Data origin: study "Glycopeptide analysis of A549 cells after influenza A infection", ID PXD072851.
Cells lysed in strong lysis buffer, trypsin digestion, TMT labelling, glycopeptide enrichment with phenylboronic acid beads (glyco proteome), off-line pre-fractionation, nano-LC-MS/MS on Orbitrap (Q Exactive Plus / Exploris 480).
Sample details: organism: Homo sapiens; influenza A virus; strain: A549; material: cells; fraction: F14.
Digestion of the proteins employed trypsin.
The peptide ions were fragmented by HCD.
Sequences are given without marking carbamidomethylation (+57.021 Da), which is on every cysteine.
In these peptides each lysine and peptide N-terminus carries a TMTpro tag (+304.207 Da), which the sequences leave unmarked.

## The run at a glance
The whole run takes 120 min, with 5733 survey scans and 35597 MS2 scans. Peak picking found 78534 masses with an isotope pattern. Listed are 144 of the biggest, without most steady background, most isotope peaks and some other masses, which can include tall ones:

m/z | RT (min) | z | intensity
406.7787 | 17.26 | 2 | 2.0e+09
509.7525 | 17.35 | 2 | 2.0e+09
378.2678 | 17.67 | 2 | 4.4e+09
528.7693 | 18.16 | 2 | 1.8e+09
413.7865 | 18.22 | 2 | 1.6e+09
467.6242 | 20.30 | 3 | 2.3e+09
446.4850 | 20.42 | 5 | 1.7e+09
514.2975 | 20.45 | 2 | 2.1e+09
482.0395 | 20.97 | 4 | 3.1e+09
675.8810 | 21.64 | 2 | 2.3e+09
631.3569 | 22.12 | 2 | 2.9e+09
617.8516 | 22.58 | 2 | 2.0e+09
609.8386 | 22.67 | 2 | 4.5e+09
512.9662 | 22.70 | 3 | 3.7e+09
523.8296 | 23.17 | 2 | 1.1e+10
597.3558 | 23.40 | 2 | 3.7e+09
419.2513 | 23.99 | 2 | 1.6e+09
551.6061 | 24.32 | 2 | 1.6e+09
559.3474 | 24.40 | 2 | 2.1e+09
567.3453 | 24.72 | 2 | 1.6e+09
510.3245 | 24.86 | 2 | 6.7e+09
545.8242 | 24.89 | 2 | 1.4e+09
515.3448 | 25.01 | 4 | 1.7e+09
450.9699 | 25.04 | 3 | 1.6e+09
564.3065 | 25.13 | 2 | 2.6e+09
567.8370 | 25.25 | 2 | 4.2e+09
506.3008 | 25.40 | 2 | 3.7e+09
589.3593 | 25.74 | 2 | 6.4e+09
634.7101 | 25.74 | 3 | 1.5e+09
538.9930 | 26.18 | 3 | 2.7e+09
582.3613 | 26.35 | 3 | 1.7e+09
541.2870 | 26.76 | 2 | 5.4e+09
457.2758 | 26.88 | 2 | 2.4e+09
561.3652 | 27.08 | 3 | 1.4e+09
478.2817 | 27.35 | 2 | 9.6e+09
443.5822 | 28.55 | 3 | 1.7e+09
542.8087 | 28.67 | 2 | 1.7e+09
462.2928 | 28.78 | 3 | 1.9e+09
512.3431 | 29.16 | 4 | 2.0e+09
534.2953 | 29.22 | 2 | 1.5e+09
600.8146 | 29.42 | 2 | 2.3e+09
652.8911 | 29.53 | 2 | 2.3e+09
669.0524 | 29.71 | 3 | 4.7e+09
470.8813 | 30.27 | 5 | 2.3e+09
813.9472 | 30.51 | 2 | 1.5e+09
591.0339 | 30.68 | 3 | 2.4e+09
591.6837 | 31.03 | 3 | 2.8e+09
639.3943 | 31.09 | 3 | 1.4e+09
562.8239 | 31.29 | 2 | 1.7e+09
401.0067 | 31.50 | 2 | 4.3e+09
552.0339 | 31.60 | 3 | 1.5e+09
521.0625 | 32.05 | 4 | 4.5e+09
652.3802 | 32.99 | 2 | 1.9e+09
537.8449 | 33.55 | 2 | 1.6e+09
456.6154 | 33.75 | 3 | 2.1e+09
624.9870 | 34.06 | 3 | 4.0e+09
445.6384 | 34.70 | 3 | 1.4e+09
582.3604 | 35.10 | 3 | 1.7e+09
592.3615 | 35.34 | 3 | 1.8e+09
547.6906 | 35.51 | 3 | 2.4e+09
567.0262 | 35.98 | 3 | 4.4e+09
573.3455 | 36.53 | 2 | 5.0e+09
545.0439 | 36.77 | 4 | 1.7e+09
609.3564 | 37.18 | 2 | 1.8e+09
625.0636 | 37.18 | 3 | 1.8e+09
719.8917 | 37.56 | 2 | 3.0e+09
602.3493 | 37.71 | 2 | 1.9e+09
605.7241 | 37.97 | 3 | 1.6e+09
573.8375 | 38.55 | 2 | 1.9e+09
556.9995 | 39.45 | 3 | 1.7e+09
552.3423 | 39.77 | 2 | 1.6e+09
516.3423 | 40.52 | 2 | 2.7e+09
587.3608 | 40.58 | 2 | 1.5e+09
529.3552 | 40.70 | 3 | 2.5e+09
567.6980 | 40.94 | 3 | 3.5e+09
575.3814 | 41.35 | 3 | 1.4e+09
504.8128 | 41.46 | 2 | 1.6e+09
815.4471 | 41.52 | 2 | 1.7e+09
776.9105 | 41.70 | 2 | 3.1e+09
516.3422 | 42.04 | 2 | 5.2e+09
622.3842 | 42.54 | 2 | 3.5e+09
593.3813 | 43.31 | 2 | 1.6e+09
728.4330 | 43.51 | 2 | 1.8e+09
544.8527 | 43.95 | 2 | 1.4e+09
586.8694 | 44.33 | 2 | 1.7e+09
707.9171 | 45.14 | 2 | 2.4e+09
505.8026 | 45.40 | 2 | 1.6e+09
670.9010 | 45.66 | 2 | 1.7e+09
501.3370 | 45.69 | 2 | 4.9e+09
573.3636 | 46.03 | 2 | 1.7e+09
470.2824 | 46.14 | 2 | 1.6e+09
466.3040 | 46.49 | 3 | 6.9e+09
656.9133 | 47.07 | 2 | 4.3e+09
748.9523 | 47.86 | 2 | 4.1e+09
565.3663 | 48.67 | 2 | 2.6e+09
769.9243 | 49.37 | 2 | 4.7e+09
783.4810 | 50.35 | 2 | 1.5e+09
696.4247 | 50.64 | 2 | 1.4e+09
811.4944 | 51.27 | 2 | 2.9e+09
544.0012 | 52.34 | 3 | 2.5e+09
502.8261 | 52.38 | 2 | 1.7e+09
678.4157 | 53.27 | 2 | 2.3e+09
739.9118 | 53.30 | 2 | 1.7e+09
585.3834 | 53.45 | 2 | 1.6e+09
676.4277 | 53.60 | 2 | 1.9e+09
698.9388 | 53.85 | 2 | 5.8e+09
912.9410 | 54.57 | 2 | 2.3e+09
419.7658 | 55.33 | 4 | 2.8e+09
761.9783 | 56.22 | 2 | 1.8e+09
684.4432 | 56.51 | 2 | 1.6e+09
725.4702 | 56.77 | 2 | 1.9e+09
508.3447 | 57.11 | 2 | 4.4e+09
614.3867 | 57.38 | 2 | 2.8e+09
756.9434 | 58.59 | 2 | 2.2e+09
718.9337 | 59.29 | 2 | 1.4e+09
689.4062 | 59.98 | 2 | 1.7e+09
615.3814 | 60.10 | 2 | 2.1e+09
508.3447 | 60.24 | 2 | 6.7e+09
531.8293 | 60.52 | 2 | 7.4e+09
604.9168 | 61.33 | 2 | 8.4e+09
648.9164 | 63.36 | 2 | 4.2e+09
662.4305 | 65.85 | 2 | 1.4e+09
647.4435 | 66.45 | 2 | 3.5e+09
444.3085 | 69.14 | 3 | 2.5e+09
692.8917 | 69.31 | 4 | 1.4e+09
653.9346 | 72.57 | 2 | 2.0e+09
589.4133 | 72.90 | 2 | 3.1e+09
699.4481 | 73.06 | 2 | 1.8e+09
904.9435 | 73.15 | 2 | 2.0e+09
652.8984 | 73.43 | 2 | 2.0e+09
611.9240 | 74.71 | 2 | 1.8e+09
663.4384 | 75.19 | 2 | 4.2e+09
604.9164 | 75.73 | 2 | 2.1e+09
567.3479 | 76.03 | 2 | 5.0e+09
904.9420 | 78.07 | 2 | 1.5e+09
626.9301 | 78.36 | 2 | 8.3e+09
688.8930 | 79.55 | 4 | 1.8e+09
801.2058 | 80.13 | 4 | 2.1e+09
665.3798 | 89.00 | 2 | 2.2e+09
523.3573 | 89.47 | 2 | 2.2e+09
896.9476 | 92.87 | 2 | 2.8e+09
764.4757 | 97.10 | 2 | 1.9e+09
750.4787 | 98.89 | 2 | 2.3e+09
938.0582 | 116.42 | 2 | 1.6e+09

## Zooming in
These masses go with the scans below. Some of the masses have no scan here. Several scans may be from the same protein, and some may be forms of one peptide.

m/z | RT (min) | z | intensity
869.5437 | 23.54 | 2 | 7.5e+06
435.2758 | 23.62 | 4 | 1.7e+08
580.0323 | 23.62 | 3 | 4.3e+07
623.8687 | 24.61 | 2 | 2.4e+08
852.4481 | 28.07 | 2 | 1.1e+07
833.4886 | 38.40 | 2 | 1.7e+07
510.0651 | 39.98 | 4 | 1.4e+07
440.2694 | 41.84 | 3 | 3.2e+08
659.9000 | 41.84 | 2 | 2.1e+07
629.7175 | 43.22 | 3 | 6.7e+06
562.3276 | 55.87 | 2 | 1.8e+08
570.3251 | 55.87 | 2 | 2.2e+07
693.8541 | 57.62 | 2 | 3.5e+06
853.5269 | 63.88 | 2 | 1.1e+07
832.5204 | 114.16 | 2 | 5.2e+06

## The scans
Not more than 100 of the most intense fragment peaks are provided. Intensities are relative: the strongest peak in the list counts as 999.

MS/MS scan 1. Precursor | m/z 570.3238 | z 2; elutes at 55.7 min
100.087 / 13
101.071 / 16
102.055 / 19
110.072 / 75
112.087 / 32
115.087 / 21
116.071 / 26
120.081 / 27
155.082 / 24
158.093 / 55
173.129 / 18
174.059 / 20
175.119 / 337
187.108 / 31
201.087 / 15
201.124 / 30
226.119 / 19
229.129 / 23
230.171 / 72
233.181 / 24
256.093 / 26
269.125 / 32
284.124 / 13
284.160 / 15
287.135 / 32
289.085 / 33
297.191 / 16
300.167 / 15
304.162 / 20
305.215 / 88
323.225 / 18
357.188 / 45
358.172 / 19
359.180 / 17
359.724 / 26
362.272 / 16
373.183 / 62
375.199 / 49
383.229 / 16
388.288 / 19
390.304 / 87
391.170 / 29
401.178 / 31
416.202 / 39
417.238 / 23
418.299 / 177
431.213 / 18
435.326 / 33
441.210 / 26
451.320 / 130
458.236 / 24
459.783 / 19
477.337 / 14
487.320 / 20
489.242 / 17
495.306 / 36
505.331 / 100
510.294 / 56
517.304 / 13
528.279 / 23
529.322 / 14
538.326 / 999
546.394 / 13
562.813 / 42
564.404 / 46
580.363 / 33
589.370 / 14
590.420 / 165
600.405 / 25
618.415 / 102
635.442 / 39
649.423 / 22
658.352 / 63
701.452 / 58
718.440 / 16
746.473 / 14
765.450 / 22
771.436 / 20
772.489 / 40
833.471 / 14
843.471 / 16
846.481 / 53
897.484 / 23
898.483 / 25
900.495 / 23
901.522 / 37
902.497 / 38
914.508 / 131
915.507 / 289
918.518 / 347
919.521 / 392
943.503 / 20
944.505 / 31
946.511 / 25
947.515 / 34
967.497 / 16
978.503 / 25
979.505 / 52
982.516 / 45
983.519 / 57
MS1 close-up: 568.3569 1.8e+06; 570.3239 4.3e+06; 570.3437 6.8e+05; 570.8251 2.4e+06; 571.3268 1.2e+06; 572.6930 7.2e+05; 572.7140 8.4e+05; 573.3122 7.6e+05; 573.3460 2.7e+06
Fragment matches:
- y1 +R, 175.119
- y2 +E, 304.162
- y3 +A, 375.199
- b1 +I, 418.299
- b2 +S, 505.331
- b3 +I, 618.415
- b4 +M(ox), 765.450
- y1-17, 158.093
- y2-17, 287.135
- y3-18, 357.188
- y3-17, 358.172
- y4-64, 458.236
- y6-64, 658.352
- b2-18, 487.320
- b3-18, 600.405
- b4-64, 701.452
- b5-64, 772.489
- b6-18, 947.515
- a1, 390.304
- a2, 477.337
- a3, 590.420
- precursor-64^2, 538.326
- E immonium, 102.055
- R-17 immonium, 112.087
- cleaved tag, 305.215
Assignment: ISIM(ox)AER
Confidence: 99%
Alternatives: none found
From: Leucine-rich PPR motif-containing protein, mitochondrial (LRPPRC, P42704)

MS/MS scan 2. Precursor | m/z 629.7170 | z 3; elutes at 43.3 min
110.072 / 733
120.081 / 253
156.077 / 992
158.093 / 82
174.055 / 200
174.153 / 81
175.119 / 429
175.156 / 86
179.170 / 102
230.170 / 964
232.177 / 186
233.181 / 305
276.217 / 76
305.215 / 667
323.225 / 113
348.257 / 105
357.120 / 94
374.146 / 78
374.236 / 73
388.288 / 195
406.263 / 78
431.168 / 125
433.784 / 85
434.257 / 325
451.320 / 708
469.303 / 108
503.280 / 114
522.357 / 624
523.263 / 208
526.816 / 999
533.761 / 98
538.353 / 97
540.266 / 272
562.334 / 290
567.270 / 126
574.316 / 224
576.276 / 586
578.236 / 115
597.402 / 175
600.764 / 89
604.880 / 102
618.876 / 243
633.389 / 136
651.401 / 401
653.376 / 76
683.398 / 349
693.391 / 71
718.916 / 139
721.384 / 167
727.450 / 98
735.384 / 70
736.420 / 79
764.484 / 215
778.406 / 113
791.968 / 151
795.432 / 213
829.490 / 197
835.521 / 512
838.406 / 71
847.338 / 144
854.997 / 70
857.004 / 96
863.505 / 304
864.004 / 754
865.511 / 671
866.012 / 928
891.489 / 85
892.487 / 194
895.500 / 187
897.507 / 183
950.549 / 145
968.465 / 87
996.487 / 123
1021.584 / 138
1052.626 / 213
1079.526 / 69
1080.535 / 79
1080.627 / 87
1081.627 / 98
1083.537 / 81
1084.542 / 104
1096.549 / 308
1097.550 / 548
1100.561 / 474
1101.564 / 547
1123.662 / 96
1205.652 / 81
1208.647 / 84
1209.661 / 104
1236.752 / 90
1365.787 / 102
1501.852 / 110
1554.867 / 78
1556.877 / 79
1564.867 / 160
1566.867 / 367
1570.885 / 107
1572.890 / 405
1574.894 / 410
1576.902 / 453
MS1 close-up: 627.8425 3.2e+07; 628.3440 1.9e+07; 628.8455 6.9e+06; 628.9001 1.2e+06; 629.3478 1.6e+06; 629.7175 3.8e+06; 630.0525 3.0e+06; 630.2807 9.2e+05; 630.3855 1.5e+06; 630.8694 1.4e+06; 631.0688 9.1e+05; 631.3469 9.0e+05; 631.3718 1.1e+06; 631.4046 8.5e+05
Fragment matches:
- y1 +K, 451.320
- y2 +A, 522.357
- y3 +E, 651.401
- y4 +L, 764.484
- y5 +A, 835.521
- y6 +D, 950.549
- y7 +A, 1021.584
- y8^2 +K, 727.450
- b1 +E, 434.257
- b2^2 +K, 433.784
- b3^2 +A, 469.303
- b4 +D, 1052.626
- b4^2, 526.816
- b5 +A, 1123.662
- b5^2, 562.334
- b6 +L, 1236.752
- b6^2, 618.876
- b7 +E, 1365.787
- b7^2, 683.398
- b8^2 +A, 718.916
- y3-18, 633.389
- y4-17^2, 374.236
- a1, 406.263
- cleaved tag, 305.215
Assignment: EKADALEAK
Confidence: 99%
Alternatives: none found
From: Bromodomain adjacent to zinc finger domain protein 1A (BAZ1A, Q9NRL2)

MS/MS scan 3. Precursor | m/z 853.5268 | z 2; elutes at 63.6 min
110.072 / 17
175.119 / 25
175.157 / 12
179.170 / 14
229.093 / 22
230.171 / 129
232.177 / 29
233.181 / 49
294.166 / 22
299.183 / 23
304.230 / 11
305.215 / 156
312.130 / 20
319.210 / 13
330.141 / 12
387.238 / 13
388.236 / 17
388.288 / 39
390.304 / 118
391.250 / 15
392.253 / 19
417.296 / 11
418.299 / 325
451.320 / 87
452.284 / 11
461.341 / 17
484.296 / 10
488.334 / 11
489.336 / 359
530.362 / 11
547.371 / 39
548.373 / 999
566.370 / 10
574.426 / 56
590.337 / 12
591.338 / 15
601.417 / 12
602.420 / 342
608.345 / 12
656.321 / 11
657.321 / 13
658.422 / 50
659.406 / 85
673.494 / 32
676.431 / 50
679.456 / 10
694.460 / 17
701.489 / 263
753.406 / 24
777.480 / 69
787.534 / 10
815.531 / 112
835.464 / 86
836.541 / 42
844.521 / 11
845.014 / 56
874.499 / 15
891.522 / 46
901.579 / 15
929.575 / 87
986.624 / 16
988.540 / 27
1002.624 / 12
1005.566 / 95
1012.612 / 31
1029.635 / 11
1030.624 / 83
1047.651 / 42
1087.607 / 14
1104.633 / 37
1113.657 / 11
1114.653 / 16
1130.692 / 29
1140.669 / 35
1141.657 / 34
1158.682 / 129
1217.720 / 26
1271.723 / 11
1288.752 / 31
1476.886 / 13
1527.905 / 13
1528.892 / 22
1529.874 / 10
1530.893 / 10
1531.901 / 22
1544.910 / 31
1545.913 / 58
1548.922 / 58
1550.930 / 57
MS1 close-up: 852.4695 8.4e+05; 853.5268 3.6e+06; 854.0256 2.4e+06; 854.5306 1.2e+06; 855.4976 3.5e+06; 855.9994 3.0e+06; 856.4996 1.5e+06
Fragment matches:
- y1 +K, 451.320
- y2 +P, 548.373
- y3 +Q, 676.431
- y4 +T, 777.480
- y5 +N, 891.522
- y6 +N, 1005.566
- y7 +V, 1104.633
- y8 +L, 1217.720
- y9 +A, 1288.752
- b1 +L, 418.299
- b2 +A, 489.336
- b3 +L, 602.420
- b4 +V, 701.489
- b5 +N, 815.531
- b6 +N, 929.575
- b7 +T, 1030.624
- b8 +Q, 1158.682
- y2-18, 530.362
- y3-18, 658.422
- y3-17, 659.406
- y5-17, 874.499
- y6-17, 988.540
- y7-17, 1087.607
- y9-17, 1271.723
- b7-18, 1012.612
- b8-18, 1140.669
- b8-17, 1141.657
- a1, 390.304
- a2, 461.341
- a3, 574.426
- a4, 673.494
- a5, 787.534
- a6, 901.579
- a7, 1002.624
- a8, 1130.692
- precursor-18^2, 844.521
- precursor-17^2, 845.014
- int. NN, 229.093
- int. NNT-18, 312.130
- int. NNT, 330.141
- cleaved tag, 305.215
Assignment: LALVNNTQPK
Confidence: 99%
Alternatives: none found
From: Superkiller complex protein 3 (SKIC3, Q6PGP7)

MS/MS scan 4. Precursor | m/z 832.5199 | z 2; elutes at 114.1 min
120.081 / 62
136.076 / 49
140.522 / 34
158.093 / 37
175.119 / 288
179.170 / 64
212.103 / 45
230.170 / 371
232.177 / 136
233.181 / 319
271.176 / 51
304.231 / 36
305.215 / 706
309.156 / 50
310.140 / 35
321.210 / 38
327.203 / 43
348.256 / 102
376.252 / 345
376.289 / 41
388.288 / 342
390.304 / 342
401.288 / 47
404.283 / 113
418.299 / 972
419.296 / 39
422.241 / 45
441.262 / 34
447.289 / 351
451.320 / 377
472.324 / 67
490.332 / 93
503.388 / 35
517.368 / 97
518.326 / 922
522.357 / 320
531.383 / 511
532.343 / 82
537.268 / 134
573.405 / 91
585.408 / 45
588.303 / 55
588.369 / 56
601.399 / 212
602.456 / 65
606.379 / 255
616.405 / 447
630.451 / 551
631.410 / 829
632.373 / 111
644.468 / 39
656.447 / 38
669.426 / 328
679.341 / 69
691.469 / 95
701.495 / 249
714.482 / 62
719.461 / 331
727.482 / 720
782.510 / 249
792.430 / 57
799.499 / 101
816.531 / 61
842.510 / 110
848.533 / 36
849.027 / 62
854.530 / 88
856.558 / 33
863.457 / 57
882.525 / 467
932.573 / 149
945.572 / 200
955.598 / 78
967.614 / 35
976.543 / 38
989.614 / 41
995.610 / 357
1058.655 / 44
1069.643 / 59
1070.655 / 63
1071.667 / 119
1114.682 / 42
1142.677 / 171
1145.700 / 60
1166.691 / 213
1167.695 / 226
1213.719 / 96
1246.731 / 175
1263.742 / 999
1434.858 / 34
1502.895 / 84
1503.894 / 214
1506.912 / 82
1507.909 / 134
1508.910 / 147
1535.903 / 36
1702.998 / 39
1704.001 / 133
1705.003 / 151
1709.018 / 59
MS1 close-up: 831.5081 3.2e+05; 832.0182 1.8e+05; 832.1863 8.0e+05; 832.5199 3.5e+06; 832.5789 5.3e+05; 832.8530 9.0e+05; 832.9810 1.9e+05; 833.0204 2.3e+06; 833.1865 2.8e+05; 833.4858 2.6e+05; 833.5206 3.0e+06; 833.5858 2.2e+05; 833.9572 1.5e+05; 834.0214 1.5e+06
Fragment matches:
- y1 +K, 451.320
- y2 +A, 522.357
- y3 +F, 669.426
- y4 +L, 782.510
- y5 +Y, 945.572
- y6 +L, 1058.655
- y7 +S, 1145.700
- y8 +T, 1246.731
- b1 +L, 418.299
- b3 +TS, 606.379
- b4 +L, 719.461
- b5 +Y, 882.525
- b6 +L, 995.610
- b7 +F, 1142.677
- b8 +A, 1213.719
- b3-18, 588.369
- a1, 390.304
- a4, 691.469
- a5, 854.530
- a6, 967.614
- a7, 1114.682
- F immonium, 120.081
- Y immonium, 136.076
- cleaved tag, 305.215
Assignment: LTSLYLFAK
Confidence: 99%
Alternatives: none found
From: Meiosis regulator and mRNA stability factor 1 (MARF1, Q9Y4F3)

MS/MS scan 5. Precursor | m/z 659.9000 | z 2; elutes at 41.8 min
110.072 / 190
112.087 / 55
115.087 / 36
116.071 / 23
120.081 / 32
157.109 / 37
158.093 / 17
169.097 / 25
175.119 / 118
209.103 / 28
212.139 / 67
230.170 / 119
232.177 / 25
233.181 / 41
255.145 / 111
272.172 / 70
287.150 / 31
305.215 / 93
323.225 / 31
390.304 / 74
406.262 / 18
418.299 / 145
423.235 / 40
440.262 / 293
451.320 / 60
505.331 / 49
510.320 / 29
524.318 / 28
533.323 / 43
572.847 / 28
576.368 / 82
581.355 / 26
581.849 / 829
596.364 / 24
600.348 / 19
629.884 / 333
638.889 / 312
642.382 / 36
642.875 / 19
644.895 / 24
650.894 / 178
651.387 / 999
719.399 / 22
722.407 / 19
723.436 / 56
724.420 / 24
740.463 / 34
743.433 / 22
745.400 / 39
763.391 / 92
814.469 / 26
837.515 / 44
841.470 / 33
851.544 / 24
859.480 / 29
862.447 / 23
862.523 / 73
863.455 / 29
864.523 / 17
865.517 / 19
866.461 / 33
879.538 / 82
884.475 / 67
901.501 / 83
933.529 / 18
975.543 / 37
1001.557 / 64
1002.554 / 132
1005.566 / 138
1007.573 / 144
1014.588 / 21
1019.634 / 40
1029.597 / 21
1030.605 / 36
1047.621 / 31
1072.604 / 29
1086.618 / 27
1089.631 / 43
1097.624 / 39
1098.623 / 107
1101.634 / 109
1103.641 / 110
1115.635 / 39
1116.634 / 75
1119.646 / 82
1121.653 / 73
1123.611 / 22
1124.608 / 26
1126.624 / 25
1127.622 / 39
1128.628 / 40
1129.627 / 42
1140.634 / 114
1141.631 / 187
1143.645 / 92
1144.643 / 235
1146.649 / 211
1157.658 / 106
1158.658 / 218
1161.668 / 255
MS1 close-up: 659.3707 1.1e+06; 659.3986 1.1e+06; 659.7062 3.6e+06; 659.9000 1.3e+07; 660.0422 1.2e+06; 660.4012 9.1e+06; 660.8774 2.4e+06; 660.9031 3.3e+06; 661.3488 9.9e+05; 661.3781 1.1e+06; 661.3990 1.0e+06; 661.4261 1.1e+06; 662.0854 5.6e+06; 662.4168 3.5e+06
Fragment matches:
- y1 +R, 175.119
- y2 +P, 272.172
- y4 +PA, 440.262
- y5 +R, 596.364
- y6 +F, 743.433
- y7 +A, 814.469
- y8 +S, 901.501
- b1 +L, 418.299
- b2 +S, 505.331
- b3 +A, 576.368
- b4 +F, 723.436
- b5 +R, 879.538
- b7 +PA, 1047.621
- b7^2, 524.318
- b8^2 +P, 572.847
- y1-18, 157.109
- y1-17, 158.093
- y2-17, 255.145
- y4-17, 423.235
- y8-17, 884.475
- b7-17, 1030.605
- a1, 390.304
- a5, 851.544
- a7, 1019.634
- precursor-18^2, 650.894
- precursor-17^2, 651.387
- R-17 immonium, 112.087
- F immonium, 120.081
- cleaved tag, 305.215
Assignment: LSAFRPAPR
Confidence: 99%
Alternatives: none found
From: Pyrroline-5-carboxylate reductase 1, mitochondrial (PYCR1, P32322)

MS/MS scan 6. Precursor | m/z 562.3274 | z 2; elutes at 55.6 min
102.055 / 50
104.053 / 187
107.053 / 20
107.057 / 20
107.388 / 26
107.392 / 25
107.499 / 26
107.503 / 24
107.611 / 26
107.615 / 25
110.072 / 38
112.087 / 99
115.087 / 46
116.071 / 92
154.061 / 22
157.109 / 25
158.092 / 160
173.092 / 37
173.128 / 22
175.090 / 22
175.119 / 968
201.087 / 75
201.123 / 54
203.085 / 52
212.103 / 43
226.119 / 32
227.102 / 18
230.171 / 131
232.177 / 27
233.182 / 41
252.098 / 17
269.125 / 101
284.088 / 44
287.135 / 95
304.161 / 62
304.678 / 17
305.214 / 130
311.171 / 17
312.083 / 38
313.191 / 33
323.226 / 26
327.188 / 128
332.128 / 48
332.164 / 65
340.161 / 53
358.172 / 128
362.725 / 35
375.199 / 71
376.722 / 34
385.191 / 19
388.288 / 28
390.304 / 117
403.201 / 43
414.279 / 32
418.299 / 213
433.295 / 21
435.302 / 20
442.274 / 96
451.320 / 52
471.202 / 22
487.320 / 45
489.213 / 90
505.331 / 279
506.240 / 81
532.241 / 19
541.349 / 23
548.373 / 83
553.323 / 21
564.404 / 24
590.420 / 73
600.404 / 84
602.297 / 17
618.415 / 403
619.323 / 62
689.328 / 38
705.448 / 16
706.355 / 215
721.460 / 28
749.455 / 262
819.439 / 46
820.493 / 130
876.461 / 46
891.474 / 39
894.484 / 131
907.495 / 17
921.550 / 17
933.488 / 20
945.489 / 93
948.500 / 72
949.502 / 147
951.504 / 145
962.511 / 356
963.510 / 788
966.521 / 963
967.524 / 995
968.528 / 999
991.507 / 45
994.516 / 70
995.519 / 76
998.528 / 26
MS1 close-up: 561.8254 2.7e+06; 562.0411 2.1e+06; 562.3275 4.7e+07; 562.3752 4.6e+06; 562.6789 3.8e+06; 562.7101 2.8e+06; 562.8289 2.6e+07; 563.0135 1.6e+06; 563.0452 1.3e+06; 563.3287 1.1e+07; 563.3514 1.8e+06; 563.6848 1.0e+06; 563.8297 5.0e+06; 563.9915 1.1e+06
Relative to scan 1, this peptide measures about 15.99 Da lighter. Recurring here: scan 1's b1, b2, b3, y1, y2 and y3. Moved by the same mass: that scan's b4 to 749.455.
Fragment matches:
- y1 +R, 175.119
- y2 +E, 304.161
- y3 +A, 375.199
- y4 +M, 506.240
- y5 +I, 619.323
- y6 +S, 706.355
- b1 +I, 418.299
- b2 +S, 505.331
- b3 +I, 618.415
- b4 +M, 749.455
- b5 +A, 820.493
- y1-18, 157.109
- y1-17, 158.092
- y2-17, 287.135
- y3-17, 358.172
- y4-17, 489.213
- y5-17, 602.297
- y6-17, 689.328
- b2-18, 487.320
- b3-18, 600.404
- a1, 390.304
- a3, 590.420
- a4, 721.460
- precursor-18^2, 553.323
- int. MAE, 332.128
- int. SIM, 332.164
- int. SIMA, 403.201
- E immonium, 102.055
- M immonium, 104.053
- R-17 immonium, 112.087
- cleaved tag, 305.214
Assignment: ISIMAER
Confidence: 99%
Alternatives: none found
From: Leucine-rich PPR motif-containing protein, mitochondrial (LRPPRC, P42704)

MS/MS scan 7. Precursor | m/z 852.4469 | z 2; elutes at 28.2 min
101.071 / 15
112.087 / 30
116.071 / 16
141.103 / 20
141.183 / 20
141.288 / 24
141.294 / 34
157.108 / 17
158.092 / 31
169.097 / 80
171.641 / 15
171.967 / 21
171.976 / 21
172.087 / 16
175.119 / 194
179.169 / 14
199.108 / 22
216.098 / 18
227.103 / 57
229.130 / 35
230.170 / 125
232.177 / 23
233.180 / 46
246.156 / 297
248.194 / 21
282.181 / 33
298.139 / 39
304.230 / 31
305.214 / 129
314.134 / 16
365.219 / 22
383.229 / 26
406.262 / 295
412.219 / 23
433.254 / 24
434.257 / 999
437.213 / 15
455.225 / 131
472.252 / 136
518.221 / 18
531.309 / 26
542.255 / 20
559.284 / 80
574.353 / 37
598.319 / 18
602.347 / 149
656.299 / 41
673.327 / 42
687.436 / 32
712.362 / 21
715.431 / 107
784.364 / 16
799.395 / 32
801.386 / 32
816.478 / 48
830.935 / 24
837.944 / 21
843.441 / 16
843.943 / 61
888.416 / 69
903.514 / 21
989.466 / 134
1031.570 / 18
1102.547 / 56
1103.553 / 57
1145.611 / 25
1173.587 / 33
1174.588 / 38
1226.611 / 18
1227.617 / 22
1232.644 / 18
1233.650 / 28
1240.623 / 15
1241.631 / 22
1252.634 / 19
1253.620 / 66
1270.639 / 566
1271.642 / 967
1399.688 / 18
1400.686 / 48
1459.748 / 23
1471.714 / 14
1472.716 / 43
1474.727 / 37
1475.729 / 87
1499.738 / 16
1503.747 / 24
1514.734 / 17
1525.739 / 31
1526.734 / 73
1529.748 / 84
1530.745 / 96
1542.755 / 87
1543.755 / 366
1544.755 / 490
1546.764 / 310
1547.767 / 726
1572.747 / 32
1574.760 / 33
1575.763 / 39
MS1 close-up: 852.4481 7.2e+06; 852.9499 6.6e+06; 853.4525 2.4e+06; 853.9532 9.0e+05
Fragment matches:
- y1 +R, 175.119
- y2 +A, 246.156
- y4 +PE, 472.252
- y5 +S, 559.284
- y6 +N, 673.327
- y7 +Q, 801.386
- y8 +S, 888.416
- y9 +T, 989.466
- y10 +I, 1102.547
- y11 +A, 1173.587
- y12 +P, 1270.639
- b1 +E, 434.257
- b2 +P, 531.309
- b3 +A, 602.347
- b4 +I, 715.431
- b5 +T, 816.478
- b6 +S, 903.514
- b7 +Q, 1031.570
- b8 +N, 1145.611
- b9 +S, 1232.644
- y1-18, 157.108
- y1-17, 158.092
- y2-17, 229.130
- y4-17, 455.225
- y5-17, 542.255
- y6-17, 656.299
- y7-17, 784.364
- y12-18, 1252.634
- y12-17, 1253.620
- a1, 406.262
- a3, 574.353
- a4, 687.436
- precursor-18^2, 843.441
- int. PA-28, 141.103
- int. PA, 169.097
- int. PE-28, 199.108
- int. SQ, 216.098
- int. PE, 227.103
- int. PAI, 282.181
- int. PEA, 298.139
- int. SPE, 314.134
- int. PAIT, 383.229
- int. PAITSQ, 598.319
- Q immonium, 101.071
- R-17 immonium, 112.087
- cleaved tag, 305.214
- y10 M+1, 1103.553
- y11 M+1, 1174.588
Assignment: EPAITSQNSPEAR
Confidence: 99%
Alternatives: none found
From: Transcription elongation factor A protein 1 (TCEA1, P23193)

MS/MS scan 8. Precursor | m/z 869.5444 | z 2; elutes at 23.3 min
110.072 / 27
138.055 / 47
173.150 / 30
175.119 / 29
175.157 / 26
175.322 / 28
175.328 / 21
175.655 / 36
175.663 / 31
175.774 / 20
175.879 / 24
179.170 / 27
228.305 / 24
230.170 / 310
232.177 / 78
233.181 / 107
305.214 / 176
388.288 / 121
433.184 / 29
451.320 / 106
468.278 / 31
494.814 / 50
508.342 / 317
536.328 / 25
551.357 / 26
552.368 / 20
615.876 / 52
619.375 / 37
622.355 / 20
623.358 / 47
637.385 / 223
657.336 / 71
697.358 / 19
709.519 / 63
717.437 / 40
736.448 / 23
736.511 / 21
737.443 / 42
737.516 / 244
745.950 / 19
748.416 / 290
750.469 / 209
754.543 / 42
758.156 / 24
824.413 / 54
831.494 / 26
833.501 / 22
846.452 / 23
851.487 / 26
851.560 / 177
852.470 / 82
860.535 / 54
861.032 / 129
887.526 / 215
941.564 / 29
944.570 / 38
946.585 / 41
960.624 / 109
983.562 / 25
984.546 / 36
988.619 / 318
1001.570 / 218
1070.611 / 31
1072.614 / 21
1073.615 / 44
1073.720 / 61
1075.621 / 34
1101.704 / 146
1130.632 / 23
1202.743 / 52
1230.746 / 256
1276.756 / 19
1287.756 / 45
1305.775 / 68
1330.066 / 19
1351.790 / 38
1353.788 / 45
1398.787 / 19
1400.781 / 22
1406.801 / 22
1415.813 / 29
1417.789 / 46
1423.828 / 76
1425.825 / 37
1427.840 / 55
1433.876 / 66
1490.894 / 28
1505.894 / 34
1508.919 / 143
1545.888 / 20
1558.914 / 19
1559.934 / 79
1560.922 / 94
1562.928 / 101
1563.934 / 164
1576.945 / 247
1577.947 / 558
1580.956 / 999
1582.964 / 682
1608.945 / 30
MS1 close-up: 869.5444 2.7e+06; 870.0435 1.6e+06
Fragment matches:
- y1 +K, 451.320
- y2 +G, 508.342
- y3 +E, 637.385
- y4 +L, 750.469
- y5 +H, 887.526
- y6 +N, 1001.570
- b1 +K, 737.516
- b2 +N, 851.560
- b3 +H, 988.619
- b4 +L, 1101.704
- b4^2, 551.357
- b5 +E, 1230.746
- b5^2, 615.876
- b6 +G, 1287.756
- y3-18, 619.375
- y6-18, 983.562
- y6-17, 984.546
- a1, 709.519
- a3, 960.624
- a5, 1202.743
- precursor-18^2, 860.535
- precursor-17^2, 861.032
- H immonium, 110.072
- cleaved tag, 305.214
Assignment: KNHLEGK
Confidence: 99%
Alternatives: none found
From: Bifunctional phosphoribosylaminoimidazole carboxylase/phosphoribosylaminoimidazole succinocarboxamide synthetase (PAICS, P22234)

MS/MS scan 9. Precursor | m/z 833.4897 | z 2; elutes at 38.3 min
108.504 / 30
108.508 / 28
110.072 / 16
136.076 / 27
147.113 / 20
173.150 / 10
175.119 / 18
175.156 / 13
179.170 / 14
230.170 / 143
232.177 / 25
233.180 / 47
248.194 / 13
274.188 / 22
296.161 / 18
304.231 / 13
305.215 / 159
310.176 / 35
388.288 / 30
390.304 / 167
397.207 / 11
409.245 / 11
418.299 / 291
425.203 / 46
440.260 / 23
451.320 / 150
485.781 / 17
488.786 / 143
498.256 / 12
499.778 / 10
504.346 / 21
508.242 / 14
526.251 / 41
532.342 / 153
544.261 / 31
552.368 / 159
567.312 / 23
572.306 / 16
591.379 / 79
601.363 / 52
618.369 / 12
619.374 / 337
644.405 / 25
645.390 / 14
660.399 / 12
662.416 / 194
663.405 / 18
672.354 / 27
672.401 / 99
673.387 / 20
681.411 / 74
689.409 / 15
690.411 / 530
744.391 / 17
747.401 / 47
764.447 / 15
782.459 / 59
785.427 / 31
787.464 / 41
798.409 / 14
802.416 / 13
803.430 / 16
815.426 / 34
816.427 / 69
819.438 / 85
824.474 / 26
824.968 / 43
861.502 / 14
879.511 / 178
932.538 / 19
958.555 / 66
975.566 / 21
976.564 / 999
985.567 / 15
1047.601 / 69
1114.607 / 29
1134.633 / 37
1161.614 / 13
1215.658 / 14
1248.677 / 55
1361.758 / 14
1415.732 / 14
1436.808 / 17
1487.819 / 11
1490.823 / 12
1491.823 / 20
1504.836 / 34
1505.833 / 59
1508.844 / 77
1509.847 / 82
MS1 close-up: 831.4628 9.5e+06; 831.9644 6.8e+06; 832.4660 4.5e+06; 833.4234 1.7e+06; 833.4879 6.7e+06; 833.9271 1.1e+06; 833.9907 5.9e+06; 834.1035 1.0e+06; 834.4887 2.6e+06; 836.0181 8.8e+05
Fragment matches:
- y1 +K, 451.320
- y2 +T, 552.368
- y3 +E, 681.411
- y4 +T, 782.459
- y5 +P, 879.511
- y5^2, 440.260
- y6 +P, 976.564
- y6^2, 488.786
- y7 +A, 1047.601
- y8 +S, 1134.633
- y9 +N, 1248.677
- b1 +I, 418.299
- b2 +N, 532.342
- b3 +S, 619.374
- b4 +A, 690.411
- b5 +P, 787.464
- b7 +PT, 985.567
- b8 +E, 1114.607
- b9 +T, 1215.658
- y3-18, 663.405
- y4-18, 764.447
- y5-18, 861.502
- y6-18, 958.555
- b3-18, 601.363
- b4-18, 672.401
- b4-17, 673.387
- a1, 390.304
- a2, 504.346
- a3, 591.379
- a4, 662.416
- precursor-18^2, 824.474
- precursor-17^2, 824.968
- int. PPT, 296.161
- int. PPTE, 425.203
- int. PPTET, 526.251
- cleaved tag, 305.215
Assignment: INSAPPTETK
Confidence: 99%
Alternatives: none found
From: Bromodomain adjacent to zinc finger domain protein 1A (BAZ1A, Q9NRL2)

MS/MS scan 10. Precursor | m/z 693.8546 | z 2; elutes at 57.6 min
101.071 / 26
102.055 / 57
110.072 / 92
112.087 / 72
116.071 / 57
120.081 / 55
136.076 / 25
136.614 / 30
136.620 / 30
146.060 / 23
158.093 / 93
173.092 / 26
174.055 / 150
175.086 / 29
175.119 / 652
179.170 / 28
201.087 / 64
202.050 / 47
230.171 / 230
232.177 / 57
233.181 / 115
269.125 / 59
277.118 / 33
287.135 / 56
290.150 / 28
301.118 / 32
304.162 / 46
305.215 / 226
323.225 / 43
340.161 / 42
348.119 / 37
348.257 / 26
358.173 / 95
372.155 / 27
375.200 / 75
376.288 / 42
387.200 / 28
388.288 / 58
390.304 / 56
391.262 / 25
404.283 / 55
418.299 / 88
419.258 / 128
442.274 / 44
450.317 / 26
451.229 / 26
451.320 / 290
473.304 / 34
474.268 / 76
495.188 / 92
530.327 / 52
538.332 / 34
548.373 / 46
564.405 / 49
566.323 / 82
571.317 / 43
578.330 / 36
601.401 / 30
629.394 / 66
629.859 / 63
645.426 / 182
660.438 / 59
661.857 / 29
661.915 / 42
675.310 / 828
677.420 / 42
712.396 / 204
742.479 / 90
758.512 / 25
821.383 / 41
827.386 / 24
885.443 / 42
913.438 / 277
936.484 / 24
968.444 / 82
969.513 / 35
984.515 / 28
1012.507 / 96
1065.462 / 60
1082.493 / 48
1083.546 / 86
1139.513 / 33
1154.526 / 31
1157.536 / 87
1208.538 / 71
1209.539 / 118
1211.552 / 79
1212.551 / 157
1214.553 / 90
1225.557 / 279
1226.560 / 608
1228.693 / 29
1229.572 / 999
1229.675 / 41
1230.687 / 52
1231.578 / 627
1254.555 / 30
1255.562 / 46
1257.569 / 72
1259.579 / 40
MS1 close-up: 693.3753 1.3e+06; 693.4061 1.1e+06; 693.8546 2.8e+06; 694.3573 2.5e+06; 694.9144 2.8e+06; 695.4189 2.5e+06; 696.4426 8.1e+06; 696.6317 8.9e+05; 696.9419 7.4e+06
Fragment matches:
- y1 +R, 175.119
- y2 +E, 304.162
- y3 +A, 375.200
- y4 +V, 474.268
- y6 +EW(diox), 821.383
- y7 +F, 968.444
- b1 +N, 419.258
- b2 +F, 566.323
- b4 +EW(diox), 913.438
- b5 +V, 1012.507
- b6 +A, 1083.546
- y1-17, 158.093
- y2-17, 287.135
- y3-17, 358.173
- y5-17, 675.310
- a1, 391.262
- a2, 538.332
- a4, 885.443
- a5, 984.515
- int. FEW(diox), 495.188
- E immonium, 102.055
- R-17 immonium, 112.087
- F immonium, 120.081
- cleaved tag, 305.215
Assignment: NFEW(diox)VAER
Confidence: 90%
Alternatives: none found
From: Bifunctional phosphoribosylaminoimidazole carboxylase/phosphoribosylaminoimidazole succinocarboxamide synthetase (PAICS, P22234)

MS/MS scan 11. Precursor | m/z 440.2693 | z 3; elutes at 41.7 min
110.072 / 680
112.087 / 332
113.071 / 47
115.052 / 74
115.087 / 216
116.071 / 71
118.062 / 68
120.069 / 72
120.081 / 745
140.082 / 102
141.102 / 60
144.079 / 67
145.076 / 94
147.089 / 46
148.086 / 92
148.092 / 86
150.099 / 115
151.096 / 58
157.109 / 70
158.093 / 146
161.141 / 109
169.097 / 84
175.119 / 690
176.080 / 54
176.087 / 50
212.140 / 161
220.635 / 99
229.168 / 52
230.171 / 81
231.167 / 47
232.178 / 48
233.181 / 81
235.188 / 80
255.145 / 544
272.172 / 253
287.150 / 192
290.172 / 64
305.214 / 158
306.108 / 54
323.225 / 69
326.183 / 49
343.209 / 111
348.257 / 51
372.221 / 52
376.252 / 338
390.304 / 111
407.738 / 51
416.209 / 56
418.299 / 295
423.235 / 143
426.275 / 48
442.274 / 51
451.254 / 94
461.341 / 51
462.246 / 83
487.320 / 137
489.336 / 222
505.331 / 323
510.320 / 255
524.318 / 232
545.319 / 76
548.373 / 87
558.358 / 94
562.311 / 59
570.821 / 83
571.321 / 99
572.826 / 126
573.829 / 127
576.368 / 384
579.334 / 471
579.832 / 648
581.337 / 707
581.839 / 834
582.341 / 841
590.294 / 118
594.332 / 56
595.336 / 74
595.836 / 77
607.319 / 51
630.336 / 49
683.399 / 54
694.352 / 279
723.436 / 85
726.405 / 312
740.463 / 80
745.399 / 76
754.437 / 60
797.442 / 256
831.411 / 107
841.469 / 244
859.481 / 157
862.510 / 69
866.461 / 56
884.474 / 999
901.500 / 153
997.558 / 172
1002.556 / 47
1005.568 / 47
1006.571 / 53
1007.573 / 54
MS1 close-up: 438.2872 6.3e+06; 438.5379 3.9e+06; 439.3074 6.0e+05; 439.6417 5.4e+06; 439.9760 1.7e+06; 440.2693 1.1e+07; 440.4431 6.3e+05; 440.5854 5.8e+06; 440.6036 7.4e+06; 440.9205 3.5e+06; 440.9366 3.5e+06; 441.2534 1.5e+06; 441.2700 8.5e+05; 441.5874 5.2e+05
Same neutral mass as scan 5, at another charge and at about the same time. Recurring here: scan 5's b1, b2, b3, b4, b7^2, y1, y2 and y8.
Fragment matches:
- y1 +R, 175.119
- y2 +P, 272.172
- y3 +A, 343.209
- y4^2 +P, 220.635
- y6^2 +FR, 372.221
- y7^2 +A, 407.738
- y8 +S, 901.500
- y8^2, 451.254
- b1 +L, 418.299
- b2 +S, 505.331
- b3 +A, 576.368
- b4 +F, 723.436
- b7^2 +RPA, 524.318
- y1-18, 157.109
- y1-17, 158.093
- y2-17, 255.145
- y3-17, 326.183
- y4-17, 423.235
- y5-17, 579.334
- y5-17^2, 290.172
- y6-17, 726.405
- y7-17, 797.442
- y8-17, 884.474
- b2-18, 487.320
- b3-18, 558.358
- b5-17, 862.510
- a1, 390.304
- a3, 548.373
- int. PA-28, 141.102
- int. PA, 169.097
- int. SAFR, 462.246
- R-17 immonium, 112.087
- F immonium, 120.081
- cleaved tag, 305.214
Assignment: LSAFRPAPR
Confidence: 99%
Alternatives: none found
From: Pyrroline-5-carboxylate reductase 1, mitochondrial (PYCR1, P32322)

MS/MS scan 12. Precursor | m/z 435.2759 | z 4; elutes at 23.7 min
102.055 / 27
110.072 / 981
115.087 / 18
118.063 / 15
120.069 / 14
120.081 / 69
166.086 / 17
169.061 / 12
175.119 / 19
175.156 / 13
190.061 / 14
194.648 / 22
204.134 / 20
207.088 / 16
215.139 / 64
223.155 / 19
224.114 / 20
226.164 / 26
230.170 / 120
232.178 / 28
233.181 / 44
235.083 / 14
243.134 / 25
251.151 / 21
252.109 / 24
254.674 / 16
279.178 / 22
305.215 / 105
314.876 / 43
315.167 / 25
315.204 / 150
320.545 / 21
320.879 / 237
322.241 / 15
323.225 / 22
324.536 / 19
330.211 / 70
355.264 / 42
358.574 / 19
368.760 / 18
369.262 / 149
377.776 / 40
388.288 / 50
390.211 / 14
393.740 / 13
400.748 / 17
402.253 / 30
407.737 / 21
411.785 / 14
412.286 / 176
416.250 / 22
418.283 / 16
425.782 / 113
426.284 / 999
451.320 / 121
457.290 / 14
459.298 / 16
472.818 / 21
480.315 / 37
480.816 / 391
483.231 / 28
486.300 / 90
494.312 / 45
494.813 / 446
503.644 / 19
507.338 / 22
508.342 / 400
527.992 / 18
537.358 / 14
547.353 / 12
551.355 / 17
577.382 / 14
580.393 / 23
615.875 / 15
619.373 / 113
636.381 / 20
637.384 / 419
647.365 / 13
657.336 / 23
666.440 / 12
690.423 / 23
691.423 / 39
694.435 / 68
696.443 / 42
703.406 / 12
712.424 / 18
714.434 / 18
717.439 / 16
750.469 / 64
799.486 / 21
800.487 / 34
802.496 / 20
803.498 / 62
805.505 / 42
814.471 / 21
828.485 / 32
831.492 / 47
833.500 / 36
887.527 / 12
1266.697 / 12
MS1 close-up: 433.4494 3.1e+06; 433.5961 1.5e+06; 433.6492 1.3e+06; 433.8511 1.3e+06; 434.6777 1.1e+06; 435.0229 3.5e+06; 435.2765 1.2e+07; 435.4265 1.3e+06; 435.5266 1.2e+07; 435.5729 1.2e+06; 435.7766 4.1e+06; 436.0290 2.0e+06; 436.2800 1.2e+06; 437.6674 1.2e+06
The same neutral mass as scan 8, in a different charge state and at about the same time. The peaks in common include scan 8's b4^2, b5^2, y1, y2, y3, y4 and y5.
Fragment matches:
- y1 +K, 451.320
- y1^2, 226.164
- y2 +G, 508.342
- y2^2, 254.674
- y3 +E, 637.384
- y4 +L, 750.469
- y5 +H, 887.527
- b1^2 +K, 369.262
- b2^2 +N, 426.284
- b3^2 +H, 494.813
- b3^3, 330.211
- b4^2 +L, 551.355
- b5^2 +E, 615.875
- y3-18, 619.373
- b3-17^2, 486.300
- int. LE-28, 215.139
- int. HL-28, 223.155
- int. NH-28, 224.114
- int. LE, 243.134
- int. HL, 251.151
- int. NH, 252.109
- E immonium, 102.055
- H immonium, 110.072
- cleaved tag, 305.215
Assignment: KNHLEGK
Confidence: 99%
Alternatives: none found
From: Bifunctional phosphoribosylaminoimidazole carboxylase/phosphoribosylaminoimidazole succinocarboxamide synthetase (PAICS, P22234)

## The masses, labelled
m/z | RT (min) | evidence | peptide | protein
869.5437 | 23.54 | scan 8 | KNHLEGK | PAICS
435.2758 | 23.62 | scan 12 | KNHLEGK | PAICS
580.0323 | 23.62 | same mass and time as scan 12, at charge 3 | KNHLEGK | PAICS
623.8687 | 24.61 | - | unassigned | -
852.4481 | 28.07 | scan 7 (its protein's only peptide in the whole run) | EPAITSQNSPEAR | TCEA1 (rests on one peptide)
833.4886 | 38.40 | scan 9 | INSAPPTETK | BAZ1A
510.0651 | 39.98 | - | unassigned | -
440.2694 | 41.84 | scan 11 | LSAFRPAPR | PYCR1
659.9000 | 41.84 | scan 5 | LSAFRPAPR | PYCR1
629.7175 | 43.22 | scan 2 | EKADALEAK | BAZ1A
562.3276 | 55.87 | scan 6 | ISIMAER | LRPPRC
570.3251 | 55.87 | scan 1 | ISIM(ox)AER | LRPPRC
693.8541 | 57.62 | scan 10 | NFEW(diox)VAER | PAICS
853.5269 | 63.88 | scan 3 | LALVNNTQPK | SKIC3
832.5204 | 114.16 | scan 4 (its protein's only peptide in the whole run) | LTSLYLFAK | MARF1 (rests on one peptide)

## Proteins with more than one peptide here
- Scans 2 and 9: 2 peptides of Bromodomain adjacent to zinc finger domain protein 1A (BAZ1A, Q9NRL2). These scans cover residues 330-338 and 1318-1327 of its 1556 residues.
- Scans 8, 10 and 12: 2 peptides of Bifunctional phosphoribosylaminoimidazole carboxylase/phosphoribosylaminoimidazole succinocarboxamide synthetase (PAICS, P22234). These scans cover residues 47-53 and 248-255 of its 425 residues.